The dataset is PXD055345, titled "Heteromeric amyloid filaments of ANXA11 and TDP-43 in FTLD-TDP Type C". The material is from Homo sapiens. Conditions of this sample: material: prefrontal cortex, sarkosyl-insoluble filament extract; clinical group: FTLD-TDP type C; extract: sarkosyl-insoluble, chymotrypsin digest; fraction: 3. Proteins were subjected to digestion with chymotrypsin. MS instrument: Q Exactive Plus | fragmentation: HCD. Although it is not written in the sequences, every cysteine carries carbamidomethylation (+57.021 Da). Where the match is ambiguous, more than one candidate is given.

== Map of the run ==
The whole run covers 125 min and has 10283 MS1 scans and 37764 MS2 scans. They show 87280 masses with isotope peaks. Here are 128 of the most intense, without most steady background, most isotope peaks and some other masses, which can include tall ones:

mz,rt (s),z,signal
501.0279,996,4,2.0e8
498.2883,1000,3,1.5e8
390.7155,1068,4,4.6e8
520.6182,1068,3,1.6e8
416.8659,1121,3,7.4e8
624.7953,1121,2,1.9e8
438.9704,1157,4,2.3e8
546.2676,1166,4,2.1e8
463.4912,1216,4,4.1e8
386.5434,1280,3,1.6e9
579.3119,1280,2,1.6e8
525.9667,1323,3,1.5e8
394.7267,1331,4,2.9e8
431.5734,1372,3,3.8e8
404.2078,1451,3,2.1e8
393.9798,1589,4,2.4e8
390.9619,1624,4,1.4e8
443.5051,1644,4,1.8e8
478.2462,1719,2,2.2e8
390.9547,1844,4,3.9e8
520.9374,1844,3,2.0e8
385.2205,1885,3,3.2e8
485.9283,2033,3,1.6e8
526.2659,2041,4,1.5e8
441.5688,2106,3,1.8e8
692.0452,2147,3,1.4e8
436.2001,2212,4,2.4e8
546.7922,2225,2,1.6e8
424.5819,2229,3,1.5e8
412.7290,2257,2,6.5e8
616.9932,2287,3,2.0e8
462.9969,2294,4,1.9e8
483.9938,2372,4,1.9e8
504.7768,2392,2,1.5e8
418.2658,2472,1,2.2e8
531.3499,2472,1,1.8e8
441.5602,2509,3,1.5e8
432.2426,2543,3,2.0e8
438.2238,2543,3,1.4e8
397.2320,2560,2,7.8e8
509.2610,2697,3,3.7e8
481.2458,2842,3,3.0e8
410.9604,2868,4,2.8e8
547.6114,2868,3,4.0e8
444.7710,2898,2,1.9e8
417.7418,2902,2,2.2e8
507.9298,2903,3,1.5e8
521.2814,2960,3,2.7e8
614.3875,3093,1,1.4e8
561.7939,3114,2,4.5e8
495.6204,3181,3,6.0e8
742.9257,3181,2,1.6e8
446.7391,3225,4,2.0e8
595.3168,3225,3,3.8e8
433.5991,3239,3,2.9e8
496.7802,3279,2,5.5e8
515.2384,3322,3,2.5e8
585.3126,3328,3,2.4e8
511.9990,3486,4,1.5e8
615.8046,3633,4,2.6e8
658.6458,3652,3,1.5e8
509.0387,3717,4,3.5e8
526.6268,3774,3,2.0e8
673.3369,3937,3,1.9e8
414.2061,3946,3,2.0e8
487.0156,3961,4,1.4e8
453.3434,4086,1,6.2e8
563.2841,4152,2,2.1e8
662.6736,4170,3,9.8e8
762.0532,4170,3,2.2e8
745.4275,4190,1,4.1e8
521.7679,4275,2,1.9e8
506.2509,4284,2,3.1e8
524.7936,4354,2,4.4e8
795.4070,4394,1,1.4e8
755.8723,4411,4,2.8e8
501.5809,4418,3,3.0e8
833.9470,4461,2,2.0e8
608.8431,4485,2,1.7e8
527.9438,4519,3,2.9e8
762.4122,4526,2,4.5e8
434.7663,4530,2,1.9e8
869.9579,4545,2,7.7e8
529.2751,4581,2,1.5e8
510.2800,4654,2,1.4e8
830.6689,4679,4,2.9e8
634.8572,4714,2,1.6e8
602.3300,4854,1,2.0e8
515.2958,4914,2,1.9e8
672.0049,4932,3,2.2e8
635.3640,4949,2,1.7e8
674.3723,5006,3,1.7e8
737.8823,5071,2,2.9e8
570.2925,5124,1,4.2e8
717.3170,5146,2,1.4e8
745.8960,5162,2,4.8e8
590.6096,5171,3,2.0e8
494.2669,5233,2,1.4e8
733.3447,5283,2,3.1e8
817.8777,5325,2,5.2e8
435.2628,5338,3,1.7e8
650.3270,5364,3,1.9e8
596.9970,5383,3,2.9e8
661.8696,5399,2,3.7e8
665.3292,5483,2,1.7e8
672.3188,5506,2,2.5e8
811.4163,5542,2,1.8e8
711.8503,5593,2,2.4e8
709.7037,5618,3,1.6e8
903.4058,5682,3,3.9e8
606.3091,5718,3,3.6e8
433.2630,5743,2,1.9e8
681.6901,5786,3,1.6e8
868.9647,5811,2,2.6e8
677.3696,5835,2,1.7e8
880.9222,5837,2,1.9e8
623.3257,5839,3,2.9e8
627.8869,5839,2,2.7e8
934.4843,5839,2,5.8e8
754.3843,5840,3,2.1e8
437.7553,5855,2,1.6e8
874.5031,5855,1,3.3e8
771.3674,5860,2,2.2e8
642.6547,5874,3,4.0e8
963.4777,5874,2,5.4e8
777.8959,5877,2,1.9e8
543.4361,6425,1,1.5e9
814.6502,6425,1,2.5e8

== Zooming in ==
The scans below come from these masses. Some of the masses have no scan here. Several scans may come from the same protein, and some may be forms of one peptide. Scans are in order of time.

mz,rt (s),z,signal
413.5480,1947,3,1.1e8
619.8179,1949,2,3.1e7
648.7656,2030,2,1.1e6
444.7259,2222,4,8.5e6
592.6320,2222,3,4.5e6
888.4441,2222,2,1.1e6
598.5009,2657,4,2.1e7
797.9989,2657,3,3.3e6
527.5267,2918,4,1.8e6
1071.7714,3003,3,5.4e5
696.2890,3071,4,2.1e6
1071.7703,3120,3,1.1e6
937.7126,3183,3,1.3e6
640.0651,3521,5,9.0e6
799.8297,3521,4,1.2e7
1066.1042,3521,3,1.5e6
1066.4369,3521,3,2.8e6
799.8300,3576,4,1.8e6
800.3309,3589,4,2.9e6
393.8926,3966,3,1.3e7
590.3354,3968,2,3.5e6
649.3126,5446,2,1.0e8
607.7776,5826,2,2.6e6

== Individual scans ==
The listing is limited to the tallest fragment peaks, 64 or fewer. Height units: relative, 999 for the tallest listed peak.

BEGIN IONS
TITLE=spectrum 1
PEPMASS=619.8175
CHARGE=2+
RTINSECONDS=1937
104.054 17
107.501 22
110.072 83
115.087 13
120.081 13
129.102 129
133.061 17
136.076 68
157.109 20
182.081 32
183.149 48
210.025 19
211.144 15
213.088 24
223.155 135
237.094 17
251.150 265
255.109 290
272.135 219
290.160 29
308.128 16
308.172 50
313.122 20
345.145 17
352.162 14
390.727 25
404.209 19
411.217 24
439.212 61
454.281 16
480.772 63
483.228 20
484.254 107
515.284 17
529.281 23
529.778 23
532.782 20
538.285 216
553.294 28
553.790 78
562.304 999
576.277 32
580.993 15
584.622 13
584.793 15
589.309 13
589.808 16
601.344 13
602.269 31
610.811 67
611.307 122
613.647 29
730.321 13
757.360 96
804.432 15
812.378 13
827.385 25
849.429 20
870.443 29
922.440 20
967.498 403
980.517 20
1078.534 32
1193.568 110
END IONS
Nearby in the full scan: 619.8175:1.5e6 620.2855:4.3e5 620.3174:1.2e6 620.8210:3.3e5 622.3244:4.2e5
Top candidate: DRPIGGR(+28.03)GGYY
Assignment confidence: 85%
From: Heterogeneous nuclear ribonucleoprotein H3 (HNRNPH3, P31942)
Peaks accounted for: 182.081 is y1, 345.145 is y2, 757.360 is y7, 870.443 is y8, 967.498 is y9, 484.254 is y9²⁺, 562.304 is y10²⁺, 272.135 is b2, 390.727 is b7²⁺, 529.281 is b10²⁺, 553.790 is y10-NH3²⁺, 255.109 is b2-NH3, 352.162 is b3-NH3, 610.811 is p-H2O²⁺, 611.307 is p-NH3²⁺, 183.149 is internal-PI-CO, 211.144 is internal-PI, 136.076 is immonium Y, 529.778 is b10²⁺ iso1

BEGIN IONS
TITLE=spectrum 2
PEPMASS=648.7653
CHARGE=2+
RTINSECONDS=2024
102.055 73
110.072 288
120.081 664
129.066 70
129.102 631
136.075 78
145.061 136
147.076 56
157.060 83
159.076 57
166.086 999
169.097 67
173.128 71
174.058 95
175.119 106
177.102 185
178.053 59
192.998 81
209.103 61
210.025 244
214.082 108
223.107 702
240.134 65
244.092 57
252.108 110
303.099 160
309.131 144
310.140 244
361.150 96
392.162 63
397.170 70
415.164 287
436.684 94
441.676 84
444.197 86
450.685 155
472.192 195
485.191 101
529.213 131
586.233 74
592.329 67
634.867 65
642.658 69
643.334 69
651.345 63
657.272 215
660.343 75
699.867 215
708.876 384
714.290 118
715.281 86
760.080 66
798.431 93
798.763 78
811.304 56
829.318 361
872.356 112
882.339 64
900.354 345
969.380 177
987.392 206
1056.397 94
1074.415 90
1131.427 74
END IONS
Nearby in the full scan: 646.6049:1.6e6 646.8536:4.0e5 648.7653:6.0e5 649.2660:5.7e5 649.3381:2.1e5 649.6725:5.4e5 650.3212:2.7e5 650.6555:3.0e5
Top candidate: GGHGYGGAGDASSGF
Assignment confidence: 99%
From: Heterogeneous nuclear ribonucleoprotein H3 (HNRNPH3, P31942)
Peaks accounted for: 166.086 is y1, 223.107 is y2, 310.140 is y3, 397.170 is y4, 252.108 is b3, 309.131 is b4, 472.192 is b5, 529.213 is b6, 586.233 is b7, 657.272 is b8, 714.290 is b9, 829.318 is b10, 415.164 is b10²⁺, 900.354 is b11, 450.685 is b11²⁺, 987.392 is b12, 1074.415 is b13, 1131.427 is b14, 811.304 is b10-H2O, 882.339 is b11-H2O, 441.676 is b11-H2O²⁺, 969.380 is b12-H2O, 485.191 is b12-H2O²⁺, 1056.397 is b13-H2O, 444.197 is a5, 872.356 is a11, 129.066 is internal-GA, 145.061 is internal-SG, 159.076 is internal-AS, 244.092 is internal-AGD, 110.072 is immonium H, 120.081 is immonium F, 136.075 is immonium Y

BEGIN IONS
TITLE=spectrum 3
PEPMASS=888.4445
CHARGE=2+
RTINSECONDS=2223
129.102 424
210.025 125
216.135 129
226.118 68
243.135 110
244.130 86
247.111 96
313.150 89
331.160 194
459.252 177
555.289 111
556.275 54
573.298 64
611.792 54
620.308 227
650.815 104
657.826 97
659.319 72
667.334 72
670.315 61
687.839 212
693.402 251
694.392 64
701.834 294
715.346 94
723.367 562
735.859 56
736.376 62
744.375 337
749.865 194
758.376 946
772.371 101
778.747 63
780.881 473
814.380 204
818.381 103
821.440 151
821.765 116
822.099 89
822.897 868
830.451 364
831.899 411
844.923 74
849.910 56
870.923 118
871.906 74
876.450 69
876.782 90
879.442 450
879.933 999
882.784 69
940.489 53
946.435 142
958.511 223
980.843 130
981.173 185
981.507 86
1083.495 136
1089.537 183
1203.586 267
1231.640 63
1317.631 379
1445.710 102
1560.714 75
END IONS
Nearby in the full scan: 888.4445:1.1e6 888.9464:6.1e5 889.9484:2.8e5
Top candidate: SKDKNNMQHRYIEL
Assignment confidence: 99%
From: Heterogeneous nuclear ribonucleoprotein H3 (HNRNPH3, P31942)
Peaks accounted for: 830.451 is y6, 958.511 is y7, 1089.537 is y8, 1203.586 is y9, 1317.631 is y10, 659.319 is y10²⁺, 1445.710 is y11, 723.367 is y11²⁺, 780.881 is y12²⁺, 844.923 is y13²⁺, 216.135 is b2, 331.160 is b3, 459.252 is b4, 573.298 is b5, 818.381 is b7, 946.435 is b8, 1083.495 is b9, 620.308 is b10²⁺, 701.834 is b11²⁺, 758.376 is b12²⁺, 822.897 is b13²⁺, 243.135 is y2-H2O, 940.489 is y7-H2O, 650.815 is y10-NH3²⁺, 772.371 is y12-NH3²⁺, 313.150 is b3-H2O, 555.289 is b5-H2O, 556.275 is b5-NH3, 670.315 is b6-NH3, 611.792 is b10-NH3²⁺, 749.865 is b12-NH3²⁺, 814.380 is b13-NH3²⁺, 879.442 is p-H2O²⁺, 879.933 is p-NH3²⁺, 244.130 is internal-KD

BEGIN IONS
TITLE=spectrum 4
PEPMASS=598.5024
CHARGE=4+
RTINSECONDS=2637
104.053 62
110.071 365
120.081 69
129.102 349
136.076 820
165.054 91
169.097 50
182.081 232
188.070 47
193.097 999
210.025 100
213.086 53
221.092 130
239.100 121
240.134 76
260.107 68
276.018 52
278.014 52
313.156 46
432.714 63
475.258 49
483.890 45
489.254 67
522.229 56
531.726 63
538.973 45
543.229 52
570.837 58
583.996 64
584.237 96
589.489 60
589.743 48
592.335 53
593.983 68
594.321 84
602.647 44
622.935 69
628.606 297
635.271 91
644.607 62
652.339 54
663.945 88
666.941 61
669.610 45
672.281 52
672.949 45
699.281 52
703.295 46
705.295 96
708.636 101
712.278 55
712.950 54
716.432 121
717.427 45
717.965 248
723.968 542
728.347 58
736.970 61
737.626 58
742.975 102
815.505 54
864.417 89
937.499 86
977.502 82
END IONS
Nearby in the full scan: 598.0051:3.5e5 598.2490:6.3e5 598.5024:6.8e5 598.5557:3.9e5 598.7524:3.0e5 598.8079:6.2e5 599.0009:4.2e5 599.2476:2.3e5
Top candidate: GYGNDGFDDRMRDGRGMGGHGY as its M+1 isotope
Assignment confidence: 90%
From: Heterogeneous nuclear ribonucleoprotein H3 (HNRNPH3, P31942)
Peaks accounted for: 182.081 is y1, 239.100 is y2, 483.890 is y13³⁺, 522.229 is y14³⁺, 628.606 is y17³⁺, 666.941 is y18³⁺, 723.968 is y20³⁺, 543.229 is y20⁴⁺, 583.996 is y21⁴⁺, 221.092 is b2, 672.281 is b19³⁺, 717.965 is b20³⁺, 736.970 is b21³⁺, 260.107 is b3-H2O, 193.097 is a2, 104.053 is immonium M, 110.071 is immonium H, 120.081 is immonium F, 136.076 is immonium Y

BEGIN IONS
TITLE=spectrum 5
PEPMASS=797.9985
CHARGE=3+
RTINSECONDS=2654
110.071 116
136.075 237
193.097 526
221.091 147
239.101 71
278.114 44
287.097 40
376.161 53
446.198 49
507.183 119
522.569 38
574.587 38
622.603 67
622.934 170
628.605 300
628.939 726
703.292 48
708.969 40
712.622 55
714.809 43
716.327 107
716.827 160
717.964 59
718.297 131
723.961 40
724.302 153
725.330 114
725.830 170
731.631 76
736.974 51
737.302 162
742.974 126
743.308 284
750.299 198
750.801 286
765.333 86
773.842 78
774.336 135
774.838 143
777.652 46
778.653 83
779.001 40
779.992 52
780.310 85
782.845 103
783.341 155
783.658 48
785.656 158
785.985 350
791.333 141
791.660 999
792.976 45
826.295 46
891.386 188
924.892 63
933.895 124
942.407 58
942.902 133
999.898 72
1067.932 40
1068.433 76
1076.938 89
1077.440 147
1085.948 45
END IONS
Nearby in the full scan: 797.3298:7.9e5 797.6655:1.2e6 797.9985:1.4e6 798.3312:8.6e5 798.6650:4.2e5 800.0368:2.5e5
Top candidate: GYGNDGFDDRMRDGRGMGGHGY as its M+2 isotope
Assignment confidence: 90%
From: Heterogeneous nuclear ribonucleoprotein H3 (HNRNPH3, P31942)
Peaks accounted for: 239.101 is y2, 376.161 is y3, 891.386 is y9, 446.198 is y9²⁺, 725.330 is y13²⁺, 782.845 is y14²⁺, 942.407 is y17²⁺, 221.091 is b2, 278.114 is b3, 507.183 is b5, 826.295 is b8, 750.299 is b13²⁺, 716.327 is y13-H2O²⁺, 716.827 is y13-NH3²⁺, 773.842 is y14-H2O²⁺, 774.336 is y14-NH3²⁺, 933.895 is y17-NH3²⁺, 1076.938 is y20-NH3²⁺, 1067.932 is b20-NH3²⁺, 193.097 is a2, 791.333 is p-H2O³⁺, 791.660 is p-NH3³⁺, 287.097 is internal-GND, 110.071 is immonium H, 136.075 is immonium Y, 725.830 is y13²⁺ iso1, 750.801 is b13²⁺ iso1, 774.838 is y14-NH3²⁺ iso1, 783.341 is y14²⁺ iso1, 942.902 is y17²⁺ iso1, 1068.433 is b20-NH3²⁺ iso1, 1077.440 is y20-NH3²⁺ iso1

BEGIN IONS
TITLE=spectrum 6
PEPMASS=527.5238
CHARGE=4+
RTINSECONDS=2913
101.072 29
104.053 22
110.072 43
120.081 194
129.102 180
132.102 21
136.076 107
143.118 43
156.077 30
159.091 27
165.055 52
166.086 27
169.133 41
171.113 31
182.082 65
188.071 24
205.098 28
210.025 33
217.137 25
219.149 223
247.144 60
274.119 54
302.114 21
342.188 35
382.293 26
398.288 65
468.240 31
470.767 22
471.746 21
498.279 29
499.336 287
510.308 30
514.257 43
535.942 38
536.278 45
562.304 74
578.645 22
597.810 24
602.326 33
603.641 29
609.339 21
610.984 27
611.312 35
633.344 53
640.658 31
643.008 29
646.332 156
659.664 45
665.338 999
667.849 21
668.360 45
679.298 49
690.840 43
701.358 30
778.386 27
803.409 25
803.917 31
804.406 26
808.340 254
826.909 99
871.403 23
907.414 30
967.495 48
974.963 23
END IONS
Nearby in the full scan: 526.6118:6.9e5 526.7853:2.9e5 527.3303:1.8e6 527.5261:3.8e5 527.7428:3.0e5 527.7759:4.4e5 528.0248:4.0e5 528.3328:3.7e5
Top candidate: unknown

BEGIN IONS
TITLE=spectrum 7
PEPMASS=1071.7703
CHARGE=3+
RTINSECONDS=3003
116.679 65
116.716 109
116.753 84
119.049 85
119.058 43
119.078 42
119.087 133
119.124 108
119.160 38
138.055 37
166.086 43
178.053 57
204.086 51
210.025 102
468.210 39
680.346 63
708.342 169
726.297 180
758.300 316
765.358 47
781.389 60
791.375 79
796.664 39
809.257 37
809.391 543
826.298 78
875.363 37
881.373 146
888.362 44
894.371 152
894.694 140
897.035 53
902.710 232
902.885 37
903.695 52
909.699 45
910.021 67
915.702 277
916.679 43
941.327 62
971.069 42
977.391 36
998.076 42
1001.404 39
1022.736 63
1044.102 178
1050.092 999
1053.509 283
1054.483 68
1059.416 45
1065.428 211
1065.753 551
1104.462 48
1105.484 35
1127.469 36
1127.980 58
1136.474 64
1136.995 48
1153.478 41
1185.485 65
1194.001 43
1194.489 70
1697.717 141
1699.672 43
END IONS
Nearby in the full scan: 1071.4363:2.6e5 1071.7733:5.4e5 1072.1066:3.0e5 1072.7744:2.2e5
Top candidate: GYGNDGFDDRM(+15.99)RDGRGMGGHGYGGAGDASSGF as its M+1 isotope
Assignment confidence: 55%
From: Heterogeneous nuclear ribonucleoprotein H3 (HNRNPH3, P31942), if the peptide is right
Peaks accounted for: 166.086 is y1, 468.210 is y5, 1697.717 is y19, 1136.474 is y23²⁺, 1194.001 is y24²⁺, 998.076 is y30³⁺, 826.298 is b8, 941.327 is b9, 758.300 is b13²⁺, 1194.489 is b22²⁺, 1127.469 is y23-H2O²⁺, 1127.980 is y23-NH3²⁺, 1185.485 is b22-H2O²⁺, 1065.428 is p-H2O³⁺, 1065.753 is p-NH3³⁺

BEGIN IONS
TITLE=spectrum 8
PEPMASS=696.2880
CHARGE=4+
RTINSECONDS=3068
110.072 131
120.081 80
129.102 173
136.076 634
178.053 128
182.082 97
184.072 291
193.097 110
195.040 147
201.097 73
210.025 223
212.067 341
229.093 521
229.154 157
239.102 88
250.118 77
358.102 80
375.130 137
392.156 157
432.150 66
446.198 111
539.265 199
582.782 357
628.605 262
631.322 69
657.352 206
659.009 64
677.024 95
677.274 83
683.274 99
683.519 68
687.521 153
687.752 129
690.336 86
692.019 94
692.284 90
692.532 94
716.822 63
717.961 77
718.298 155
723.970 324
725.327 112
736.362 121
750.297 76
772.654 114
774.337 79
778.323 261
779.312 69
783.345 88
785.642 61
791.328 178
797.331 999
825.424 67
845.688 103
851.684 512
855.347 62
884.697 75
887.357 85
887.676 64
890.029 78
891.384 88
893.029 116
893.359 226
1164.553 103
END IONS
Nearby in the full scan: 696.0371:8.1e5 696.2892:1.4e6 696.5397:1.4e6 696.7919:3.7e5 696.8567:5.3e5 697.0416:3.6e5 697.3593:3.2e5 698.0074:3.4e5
Top candidate: NNYGYGNDGFDDRMRDGRGMGGHGY as its M+1 isotope
Assignment confidence: 90%
From: Heterogeneous nuclear ribonucleoprotein H3 (HNRNPH3, P31942)
Peaks accounted for: 182.082 is y1, 239.102 is y2, 891.384 is y9, 446.198 is y9²⁺, 725.327 is y13²⁺, 628.605 is y17³⁺, 723.970 is y20³⁺, 778.323 is y21³⁺, 797.331 is y22³⁺, 851.684 is y23³⁺, 229.093 is b2, 392.156 is b3, 716.822 is y13-NH3²⁺, 774.337 is y14-NH3²⁺, 212.067 is b2-NH3, 375.130 is b3-NH3, 432.150 is b4-NH3, 201.097 is a2, 110.072 is immonium H, 120.081 is immonium F, 136.076 is immonium Y

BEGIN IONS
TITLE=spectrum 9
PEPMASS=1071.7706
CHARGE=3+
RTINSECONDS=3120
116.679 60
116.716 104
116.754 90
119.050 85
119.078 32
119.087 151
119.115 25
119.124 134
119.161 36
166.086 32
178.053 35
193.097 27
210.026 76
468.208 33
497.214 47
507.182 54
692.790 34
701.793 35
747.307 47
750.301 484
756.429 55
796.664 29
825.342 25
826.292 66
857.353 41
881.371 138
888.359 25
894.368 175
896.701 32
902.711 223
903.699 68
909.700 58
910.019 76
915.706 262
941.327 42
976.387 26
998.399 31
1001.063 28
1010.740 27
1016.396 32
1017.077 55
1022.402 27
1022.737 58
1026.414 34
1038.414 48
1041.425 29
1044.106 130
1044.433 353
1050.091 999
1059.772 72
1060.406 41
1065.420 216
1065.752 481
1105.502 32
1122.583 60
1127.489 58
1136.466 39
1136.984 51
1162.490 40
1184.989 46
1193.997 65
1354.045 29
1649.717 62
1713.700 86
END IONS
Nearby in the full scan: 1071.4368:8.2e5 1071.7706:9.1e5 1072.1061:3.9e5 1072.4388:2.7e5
Top candidate: GYGNDGFDDRMRDGRGM(+15.99)GGHGYGGAGDASSGF as its M+1 isotope
Assignment confidence: 90%
From: Heterogeneous nuclear ribonucleoprotein H3 (HNRNPH3, P31942)
Peaks accounted for: 166.086 is y1, 468.208 is y5, 825.342 is y10, 1713.700 is y19, 857.353 is y19²⁺, 1193.997 is y24²⁺, 507.182 is b5, 826.292 is b8, 941.327 is b9, 692.790 is b12²⁺, 750.301 is b13²⁺, 1127.489 is y23-H2O²⁺, 1184.989 is y24-H2O²⁺, 193.097 is a2, 1065.752 is p-NH3³⁺

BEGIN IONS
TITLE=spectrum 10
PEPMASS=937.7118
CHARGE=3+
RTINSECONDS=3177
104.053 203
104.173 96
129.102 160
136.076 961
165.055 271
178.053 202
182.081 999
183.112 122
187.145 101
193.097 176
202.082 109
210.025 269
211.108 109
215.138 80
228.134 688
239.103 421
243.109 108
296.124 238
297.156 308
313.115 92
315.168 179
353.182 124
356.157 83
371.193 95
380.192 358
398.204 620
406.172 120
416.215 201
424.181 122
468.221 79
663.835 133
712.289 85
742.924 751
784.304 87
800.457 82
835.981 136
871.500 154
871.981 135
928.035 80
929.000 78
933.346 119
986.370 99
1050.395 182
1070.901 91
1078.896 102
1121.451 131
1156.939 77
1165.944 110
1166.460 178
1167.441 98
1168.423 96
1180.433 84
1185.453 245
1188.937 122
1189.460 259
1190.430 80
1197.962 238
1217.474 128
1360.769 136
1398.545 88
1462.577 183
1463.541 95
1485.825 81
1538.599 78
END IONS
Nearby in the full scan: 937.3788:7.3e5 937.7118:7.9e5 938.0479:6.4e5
Top candidate: LNSTPGGGSGMGGSGMGGYGRDGM(+15.99)DNQGGY as its M+1 isotope
Assignment confidence: 90%
From: Heterogeneous nuclear ribonucleoprotein H3 (HNRNPH3, P31942)
Peaks accounted for: 182.081 is y1, 239.103 is y2, 296.124 is y3, 424.181 is y4, 1185.453 is y11, 1197.962 is y26²⁺, 228.134 is b2, 315.168 is b3, 416.215 is b4, 406.172 is y4-H2O, 1167.441 is y11-H2O, 1168.423 is y11-NH3, 1189.460 is y26-NH3²⁺, 211.108 is b2-NH3, 297.156 is b3-H2O, 398.204 is b4-H2O, 202.082 is internal-NS, 243.109 is internal-NQ, 356.157 is internal-PGGGS, 104.053 is immonium M, 136.076 is immonium Y

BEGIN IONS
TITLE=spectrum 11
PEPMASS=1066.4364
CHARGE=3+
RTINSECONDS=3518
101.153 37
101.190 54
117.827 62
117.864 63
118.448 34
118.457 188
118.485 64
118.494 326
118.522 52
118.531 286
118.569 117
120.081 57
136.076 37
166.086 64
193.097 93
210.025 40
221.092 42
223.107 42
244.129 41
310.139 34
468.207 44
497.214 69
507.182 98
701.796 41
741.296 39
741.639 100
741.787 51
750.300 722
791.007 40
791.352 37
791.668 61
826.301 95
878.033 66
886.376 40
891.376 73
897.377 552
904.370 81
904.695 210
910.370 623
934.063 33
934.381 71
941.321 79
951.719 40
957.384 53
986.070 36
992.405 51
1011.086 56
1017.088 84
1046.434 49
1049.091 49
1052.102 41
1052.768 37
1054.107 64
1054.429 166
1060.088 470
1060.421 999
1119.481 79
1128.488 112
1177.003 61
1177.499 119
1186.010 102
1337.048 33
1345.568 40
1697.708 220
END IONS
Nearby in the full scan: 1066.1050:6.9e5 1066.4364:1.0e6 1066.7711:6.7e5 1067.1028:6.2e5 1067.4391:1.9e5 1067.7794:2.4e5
Top candidate: GYGNDGFDDRMRDGRGMGGHGYGGAGDASSGF as its M+1 isotope
Assignment confidence: 90%
From: Heterogeneous nuclear ribonucleoprotein H3 (HNRNPH3, P31942)
Peaks accounted for: 166.086 is y1, 223.107 is y2, 310.139 is y3, 468.207 is y5, 1697.708 is y19, 1128.488 is y23²⁺, 1186.010 is y24²⁺, 1345.568 is y27²⁺, 221.092 is b2, 507.182 is b5, 826.301 is b8, 941.321 is b9, 750.300 is b13²⁺, 1119.481 is y23-H2O²⁺, 1177.003 is y24-H2O²⁺, 1337.048 is y27-NH3²⁺, 741.296 is b13-H2O²⁺, 741.787 is b13-NH3²⁺, 193.097 is a2, 1060.421 is p-NH3³⁺, 120.081 is immonium F, 136.076 is immonium Y, 1177.499 is y24-H2O²⁺ iso1

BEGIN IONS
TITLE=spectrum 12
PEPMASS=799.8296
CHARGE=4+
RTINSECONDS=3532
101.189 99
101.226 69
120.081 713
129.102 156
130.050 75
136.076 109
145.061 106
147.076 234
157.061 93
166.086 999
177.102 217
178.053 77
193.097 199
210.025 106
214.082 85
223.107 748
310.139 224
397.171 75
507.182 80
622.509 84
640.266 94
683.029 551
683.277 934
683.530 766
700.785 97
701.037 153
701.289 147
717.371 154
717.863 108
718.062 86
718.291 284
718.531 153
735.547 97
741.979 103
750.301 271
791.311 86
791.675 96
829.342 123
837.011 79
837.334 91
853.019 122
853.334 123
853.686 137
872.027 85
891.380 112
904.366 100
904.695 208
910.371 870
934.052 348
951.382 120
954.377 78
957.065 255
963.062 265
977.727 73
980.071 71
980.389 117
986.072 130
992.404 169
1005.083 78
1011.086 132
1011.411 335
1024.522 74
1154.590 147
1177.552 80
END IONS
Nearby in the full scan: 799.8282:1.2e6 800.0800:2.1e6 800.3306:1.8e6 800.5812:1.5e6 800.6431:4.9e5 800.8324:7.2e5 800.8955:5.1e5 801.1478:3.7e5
Against scan 2, this peptide measures about 1899.77 Da heavier. Shared peaks include that scan's y1, y2, y3 and y4.
Top candidate: GYGNDGFDDRMRDGRGMGGHGYGGAGDASSGF
Assignment confidence: 90%
From: Heterogeneous nuclear ribonucleoprotein H3 (HNRNPH3, P31942)
Peaks accounted for: 166.086 is y1, 223.107 is y2, 310.139 is y3, 397.171 is y4, 507.182 is b5, 750.301 is b13²⁺, 829.342 is b24³⁺, 853.019 is b25³⁺, 872.027 is b26³⁺, 910.371 is b27³⁺, 934.052 is b28³⁺, 963.062 is b29³⁺, 1011.086 is b31³⁺, 193.097 is a2, 145.061 is internal-SG, 120.081 is immonium F, 136.076 is immonium Y

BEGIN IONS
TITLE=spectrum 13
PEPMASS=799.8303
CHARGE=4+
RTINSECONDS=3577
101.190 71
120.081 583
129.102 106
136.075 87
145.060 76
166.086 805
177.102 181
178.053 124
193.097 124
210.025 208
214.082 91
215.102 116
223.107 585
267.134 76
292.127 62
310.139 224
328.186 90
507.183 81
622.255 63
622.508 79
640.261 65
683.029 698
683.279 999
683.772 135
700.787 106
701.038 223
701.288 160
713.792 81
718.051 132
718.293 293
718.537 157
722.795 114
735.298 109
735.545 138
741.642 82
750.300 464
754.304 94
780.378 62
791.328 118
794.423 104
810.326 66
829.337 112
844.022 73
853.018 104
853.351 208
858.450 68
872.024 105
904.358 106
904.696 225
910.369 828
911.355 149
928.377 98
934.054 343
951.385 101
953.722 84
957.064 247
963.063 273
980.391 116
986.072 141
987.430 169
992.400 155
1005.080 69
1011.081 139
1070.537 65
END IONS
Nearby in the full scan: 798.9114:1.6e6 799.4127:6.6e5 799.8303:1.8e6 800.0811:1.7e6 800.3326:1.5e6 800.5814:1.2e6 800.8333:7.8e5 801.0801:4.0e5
Same precursor as scan 12. Shared peaks include that scan's b26³⁺, b27³⁺, b28³⁺, b29³⁺, b31³⁺, y1, y2 and y3.
Top candidate: GYGNDGFDDRMRDGRGMGGHGYGGAGDASSGF
Assignment confidence: 90%
From: Heterogeneous nuclear ribonucleoprotein H3 (HNRNPH3, P31942)
Peaks accounted for: 166.086 is y1, 223.107 is y2, 310.139 is y3, 640.261 is y7, 507.183 is b5, 750.300 is b13²⁺, 791.328 is b22³⁺, 810.326 is b23³⁺, 829.337 is b24³⁺, 853.018 is b25³⁺, 872.024 is b26³⁺, 910.369 is b27³⁺, 934.054 is b28³⁺, 963.063 is b29³⁺, 1011.081 is b31³⁺, 292.127 is y3-H2O, 193.097 is a2, 145.060 is internal-SG, 120.081 is immonium F, 136.075 is immonium Y, 853.351 is b25³⁺ iso1

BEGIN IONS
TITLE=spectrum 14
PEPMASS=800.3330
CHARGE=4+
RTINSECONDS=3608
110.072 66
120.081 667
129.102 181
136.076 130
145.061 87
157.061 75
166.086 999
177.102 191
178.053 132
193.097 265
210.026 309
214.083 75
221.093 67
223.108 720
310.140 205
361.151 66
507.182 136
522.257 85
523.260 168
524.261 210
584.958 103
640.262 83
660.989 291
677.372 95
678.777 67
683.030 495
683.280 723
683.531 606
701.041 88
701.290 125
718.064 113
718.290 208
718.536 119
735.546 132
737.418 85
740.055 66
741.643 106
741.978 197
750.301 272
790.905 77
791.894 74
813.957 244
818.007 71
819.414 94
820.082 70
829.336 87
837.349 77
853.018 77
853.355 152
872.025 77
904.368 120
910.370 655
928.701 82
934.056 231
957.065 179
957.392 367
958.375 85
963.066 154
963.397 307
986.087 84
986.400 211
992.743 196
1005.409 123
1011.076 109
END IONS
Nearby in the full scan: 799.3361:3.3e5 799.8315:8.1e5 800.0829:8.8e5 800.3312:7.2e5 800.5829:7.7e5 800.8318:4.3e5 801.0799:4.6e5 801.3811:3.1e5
Top candidate: GYGNDGFDDRMRDGRGMGGHGYGGAGDASSGF as its M+2 isotope
Assignment confidence: 90%
From: Heterogeneous nuclear ribonucleoprotein H3 (HNRNPH3, P31942)
Peaks accounted for: 166.086 is y1, 223.108 is y2, 310.140 is y3, 640.262 is y7, 992.743 is y30³⁺, 221.093 is b2, 507.182 is b5, 750.301 is b13²⁺, 829.336 is b24³⁺, 853.018 is b25³⁺, 872.025 is b26³⁺, 910.370 is b27³⁺, 934.056 is b28³⁺, 963.066 is b29³⁺, 1011.076 is b31³⁺, 193.097 is a2, 145.061 is internal-SG, 110.072 is immonium H, 120.081 is immonium F, 136.076 is immonium Y, 853.355 is b25³⁺ iso1, 963.397 is b29³⁺ iso1

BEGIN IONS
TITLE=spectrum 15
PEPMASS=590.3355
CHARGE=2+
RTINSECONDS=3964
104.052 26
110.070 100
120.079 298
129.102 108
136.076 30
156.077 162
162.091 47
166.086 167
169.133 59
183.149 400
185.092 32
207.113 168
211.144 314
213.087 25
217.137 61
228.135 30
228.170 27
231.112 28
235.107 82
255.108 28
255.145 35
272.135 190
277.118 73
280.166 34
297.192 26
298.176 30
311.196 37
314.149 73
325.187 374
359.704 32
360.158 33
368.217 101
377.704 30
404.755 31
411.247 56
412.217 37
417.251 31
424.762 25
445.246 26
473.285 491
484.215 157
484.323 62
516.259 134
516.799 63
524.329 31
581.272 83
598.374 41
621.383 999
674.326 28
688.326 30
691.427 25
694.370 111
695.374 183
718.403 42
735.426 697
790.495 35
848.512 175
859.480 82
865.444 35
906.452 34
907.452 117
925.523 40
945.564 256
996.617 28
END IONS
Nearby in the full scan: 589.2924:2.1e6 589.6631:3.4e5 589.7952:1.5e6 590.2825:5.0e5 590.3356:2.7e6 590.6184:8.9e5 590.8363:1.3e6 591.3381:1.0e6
Top candidate: FSPLNPIRVH
Assignment confidence: 99%
From: Heterogeneous nuclear ribonucleoprotein H3 (HNRNPH3, P31942)
Peaks accounted for: 156.077 is y1, 255.145 is y2, 411.247 is y3, 524.329 is y4, 621.383 is y5, 311.196 is y5²⁺, 735.426 is y6, 368.217 is y6²⁺, 848.512 is y7, 424.762 is y7²⁺, 945.564 is y8, 473.285 is y8²⁺, 516.799 is y9²⁺, 235.107 is b2, 445.246 is b4, 925.523 is b8, 718.403 is y6-NH3, 359.704 is y6-NH3²⁺, 314.149 is b3-H2O, 207.113 is a2, 417.251 is a4, 183.149 is internal-PL-CO, 185.092 is internal-SP, 211.144 is internal-PL, 228.135 is internal-LN, 280.166 is internal-SPL-H2O, 298.176 is internal-SPL, 325.187 is internal-PLN, 412.217 is internal-SPLN, 691.427 is internal-PLNPIR, 110.070 is immonium H, 120.079 is immonium F

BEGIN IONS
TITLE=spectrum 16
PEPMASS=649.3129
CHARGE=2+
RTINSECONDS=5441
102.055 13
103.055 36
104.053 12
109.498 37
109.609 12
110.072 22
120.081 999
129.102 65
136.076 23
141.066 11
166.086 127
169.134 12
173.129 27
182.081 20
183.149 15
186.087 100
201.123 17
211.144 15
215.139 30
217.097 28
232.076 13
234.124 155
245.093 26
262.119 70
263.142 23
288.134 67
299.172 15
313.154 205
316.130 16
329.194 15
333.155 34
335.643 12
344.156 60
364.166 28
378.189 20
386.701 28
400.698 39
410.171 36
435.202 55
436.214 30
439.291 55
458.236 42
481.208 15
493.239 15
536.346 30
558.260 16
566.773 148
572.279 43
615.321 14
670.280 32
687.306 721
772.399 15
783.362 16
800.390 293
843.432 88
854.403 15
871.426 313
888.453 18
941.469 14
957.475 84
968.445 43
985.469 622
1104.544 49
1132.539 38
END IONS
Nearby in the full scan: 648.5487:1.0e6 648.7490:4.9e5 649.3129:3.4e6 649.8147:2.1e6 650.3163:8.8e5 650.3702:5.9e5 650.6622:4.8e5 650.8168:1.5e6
Top candidate: RATENDIANFF
Assignment confidence: 99%
From: Heterogeneous nuclear ribonucleoprotein H3 (HNRNPH3, P31942)
Peaks accounted for: 166.086 is y1, 313.154 is y2, 329.194 is b3, 458.236 is b4, 572.279 is b5, 687.306 is b6, 344.156 is b6²⁺, 800.390 is b7, 400.698 is b7²⁺, 871.426 is b8, 436.214 is b8²⁺, 985.469 is b9, 493.239 is b9²⁺, 1132.539 is b10, 566.773 is b10²⁺, 410.171 is y3-NH3, 481.208 is y4-NH3, 670.280 is b6-NH3, 335.643 is b6-NH3²⁺, 783.362 is b7-NH3, 854.403 is b8-NH3, 968.445 is b9-NH3, 558.260 is b10-NH3²⁺, 772.399 is a7, 843.432 is a8, 957.475 is a9, 1104.544 is a10, 186.087 is internal-AN, 234.124 is internal-NF-CO, 262.119 is internal-NF, 299.172 is internal-IAN, 333.155 is internal-ANF, 102.055 is immonium E, 120.081 is immonium F

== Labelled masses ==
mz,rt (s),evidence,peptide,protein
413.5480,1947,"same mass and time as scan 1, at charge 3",DRPIGGR(+28.03)GGYY,HNRNPH3
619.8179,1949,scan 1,DRPIGGR(+28.03)GGYY,HNRNPH3
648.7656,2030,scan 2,GGHGYGGAGDASSGF,HNRNPH3
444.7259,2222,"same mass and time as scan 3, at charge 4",SKDKNNMQHRYIEL,HNRNPH3
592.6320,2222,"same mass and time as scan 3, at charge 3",SKDKNNMQHRYIEL,HNRNPH3
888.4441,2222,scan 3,SKDKNNMQHRYIEL,HNRNPH3
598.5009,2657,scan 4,GYGNDGFDDRMRDGRGMGGHGY as its M+1 isotope,HNRNPH3
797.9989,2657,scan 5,GYGNDGFDDRMRDGRGMGGHGY as its M+2 isotope,HNRNPH3
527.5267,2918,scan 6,not assigned,-
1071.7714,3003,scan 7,GYGNDGFDDRM(+15.99)RDGRGMGGHGYGGAGDASSGF as its M+1 isotope (uncertain),"HNRNPH3, if the peptide is right"
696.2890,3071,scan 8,NNYGYGNDGFDDRMRDGRGMGGHGY as its M+1 isotope,HNRNPH3
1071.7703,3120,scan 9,GYGNDGFDDRMRDGRGM(+15.99)GGHGYGGAGDASSGF as its M+1 isotope,HNRNPH3
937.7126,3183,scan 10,LNSTPGGGSGMGGSGMGGYGRDGM(+15.99)DNQGGY as its M+1 isotope,HNRNPH3
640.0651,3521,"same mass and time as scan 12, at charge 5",GYGNDGFDDRMRDGRGMGGHGYGGAGDASSGF,HNRNPH3
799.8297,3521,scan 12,GYGNDGFDDRMRDGRGMGGHGYGGAGDASSGF,HNRNPH3
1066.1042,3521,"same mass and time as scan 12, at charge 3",GYGNDGFDDRMRDGRGMGGHGYGGAGDASSGF,HNRNPH3
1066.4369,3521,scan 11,GYGNDGFDDRMRDGRGMGGHGYGGAGDASSGF as its M+1 isotope,HNRNPH3
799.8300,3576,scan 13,GYGNDGFDDRMRDGRGMGGHGYGGAGDASSGF,HNRNPH3
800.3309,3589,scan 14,GYGNDGFDDRMRDGRGMGGHGYGGAGDASSGF as its M+2 isotope,HNRNPH3
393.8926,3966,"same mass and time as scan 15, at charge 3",FSPLNPIRVH,HNRNPH3
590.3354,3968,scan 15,FSPLNPIRVH,HNRNPH3
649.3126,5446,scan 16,RATENDIANFF,HNRNPH3
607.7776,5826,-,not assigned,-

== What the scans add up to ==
- Scans 1, 2, 3, 4, 5, 8, 9, 10, 11, 12, 13, 14, 15 and 16: 9 peptides of Heterogeneous nuclear ribonucleoprotein H3 (HNRNPH3, P31942). These scans cover residues 115-125, 157-191, 205-224, 252-265 and 267-296 of its 346 residues. Scan 7 may belong here too.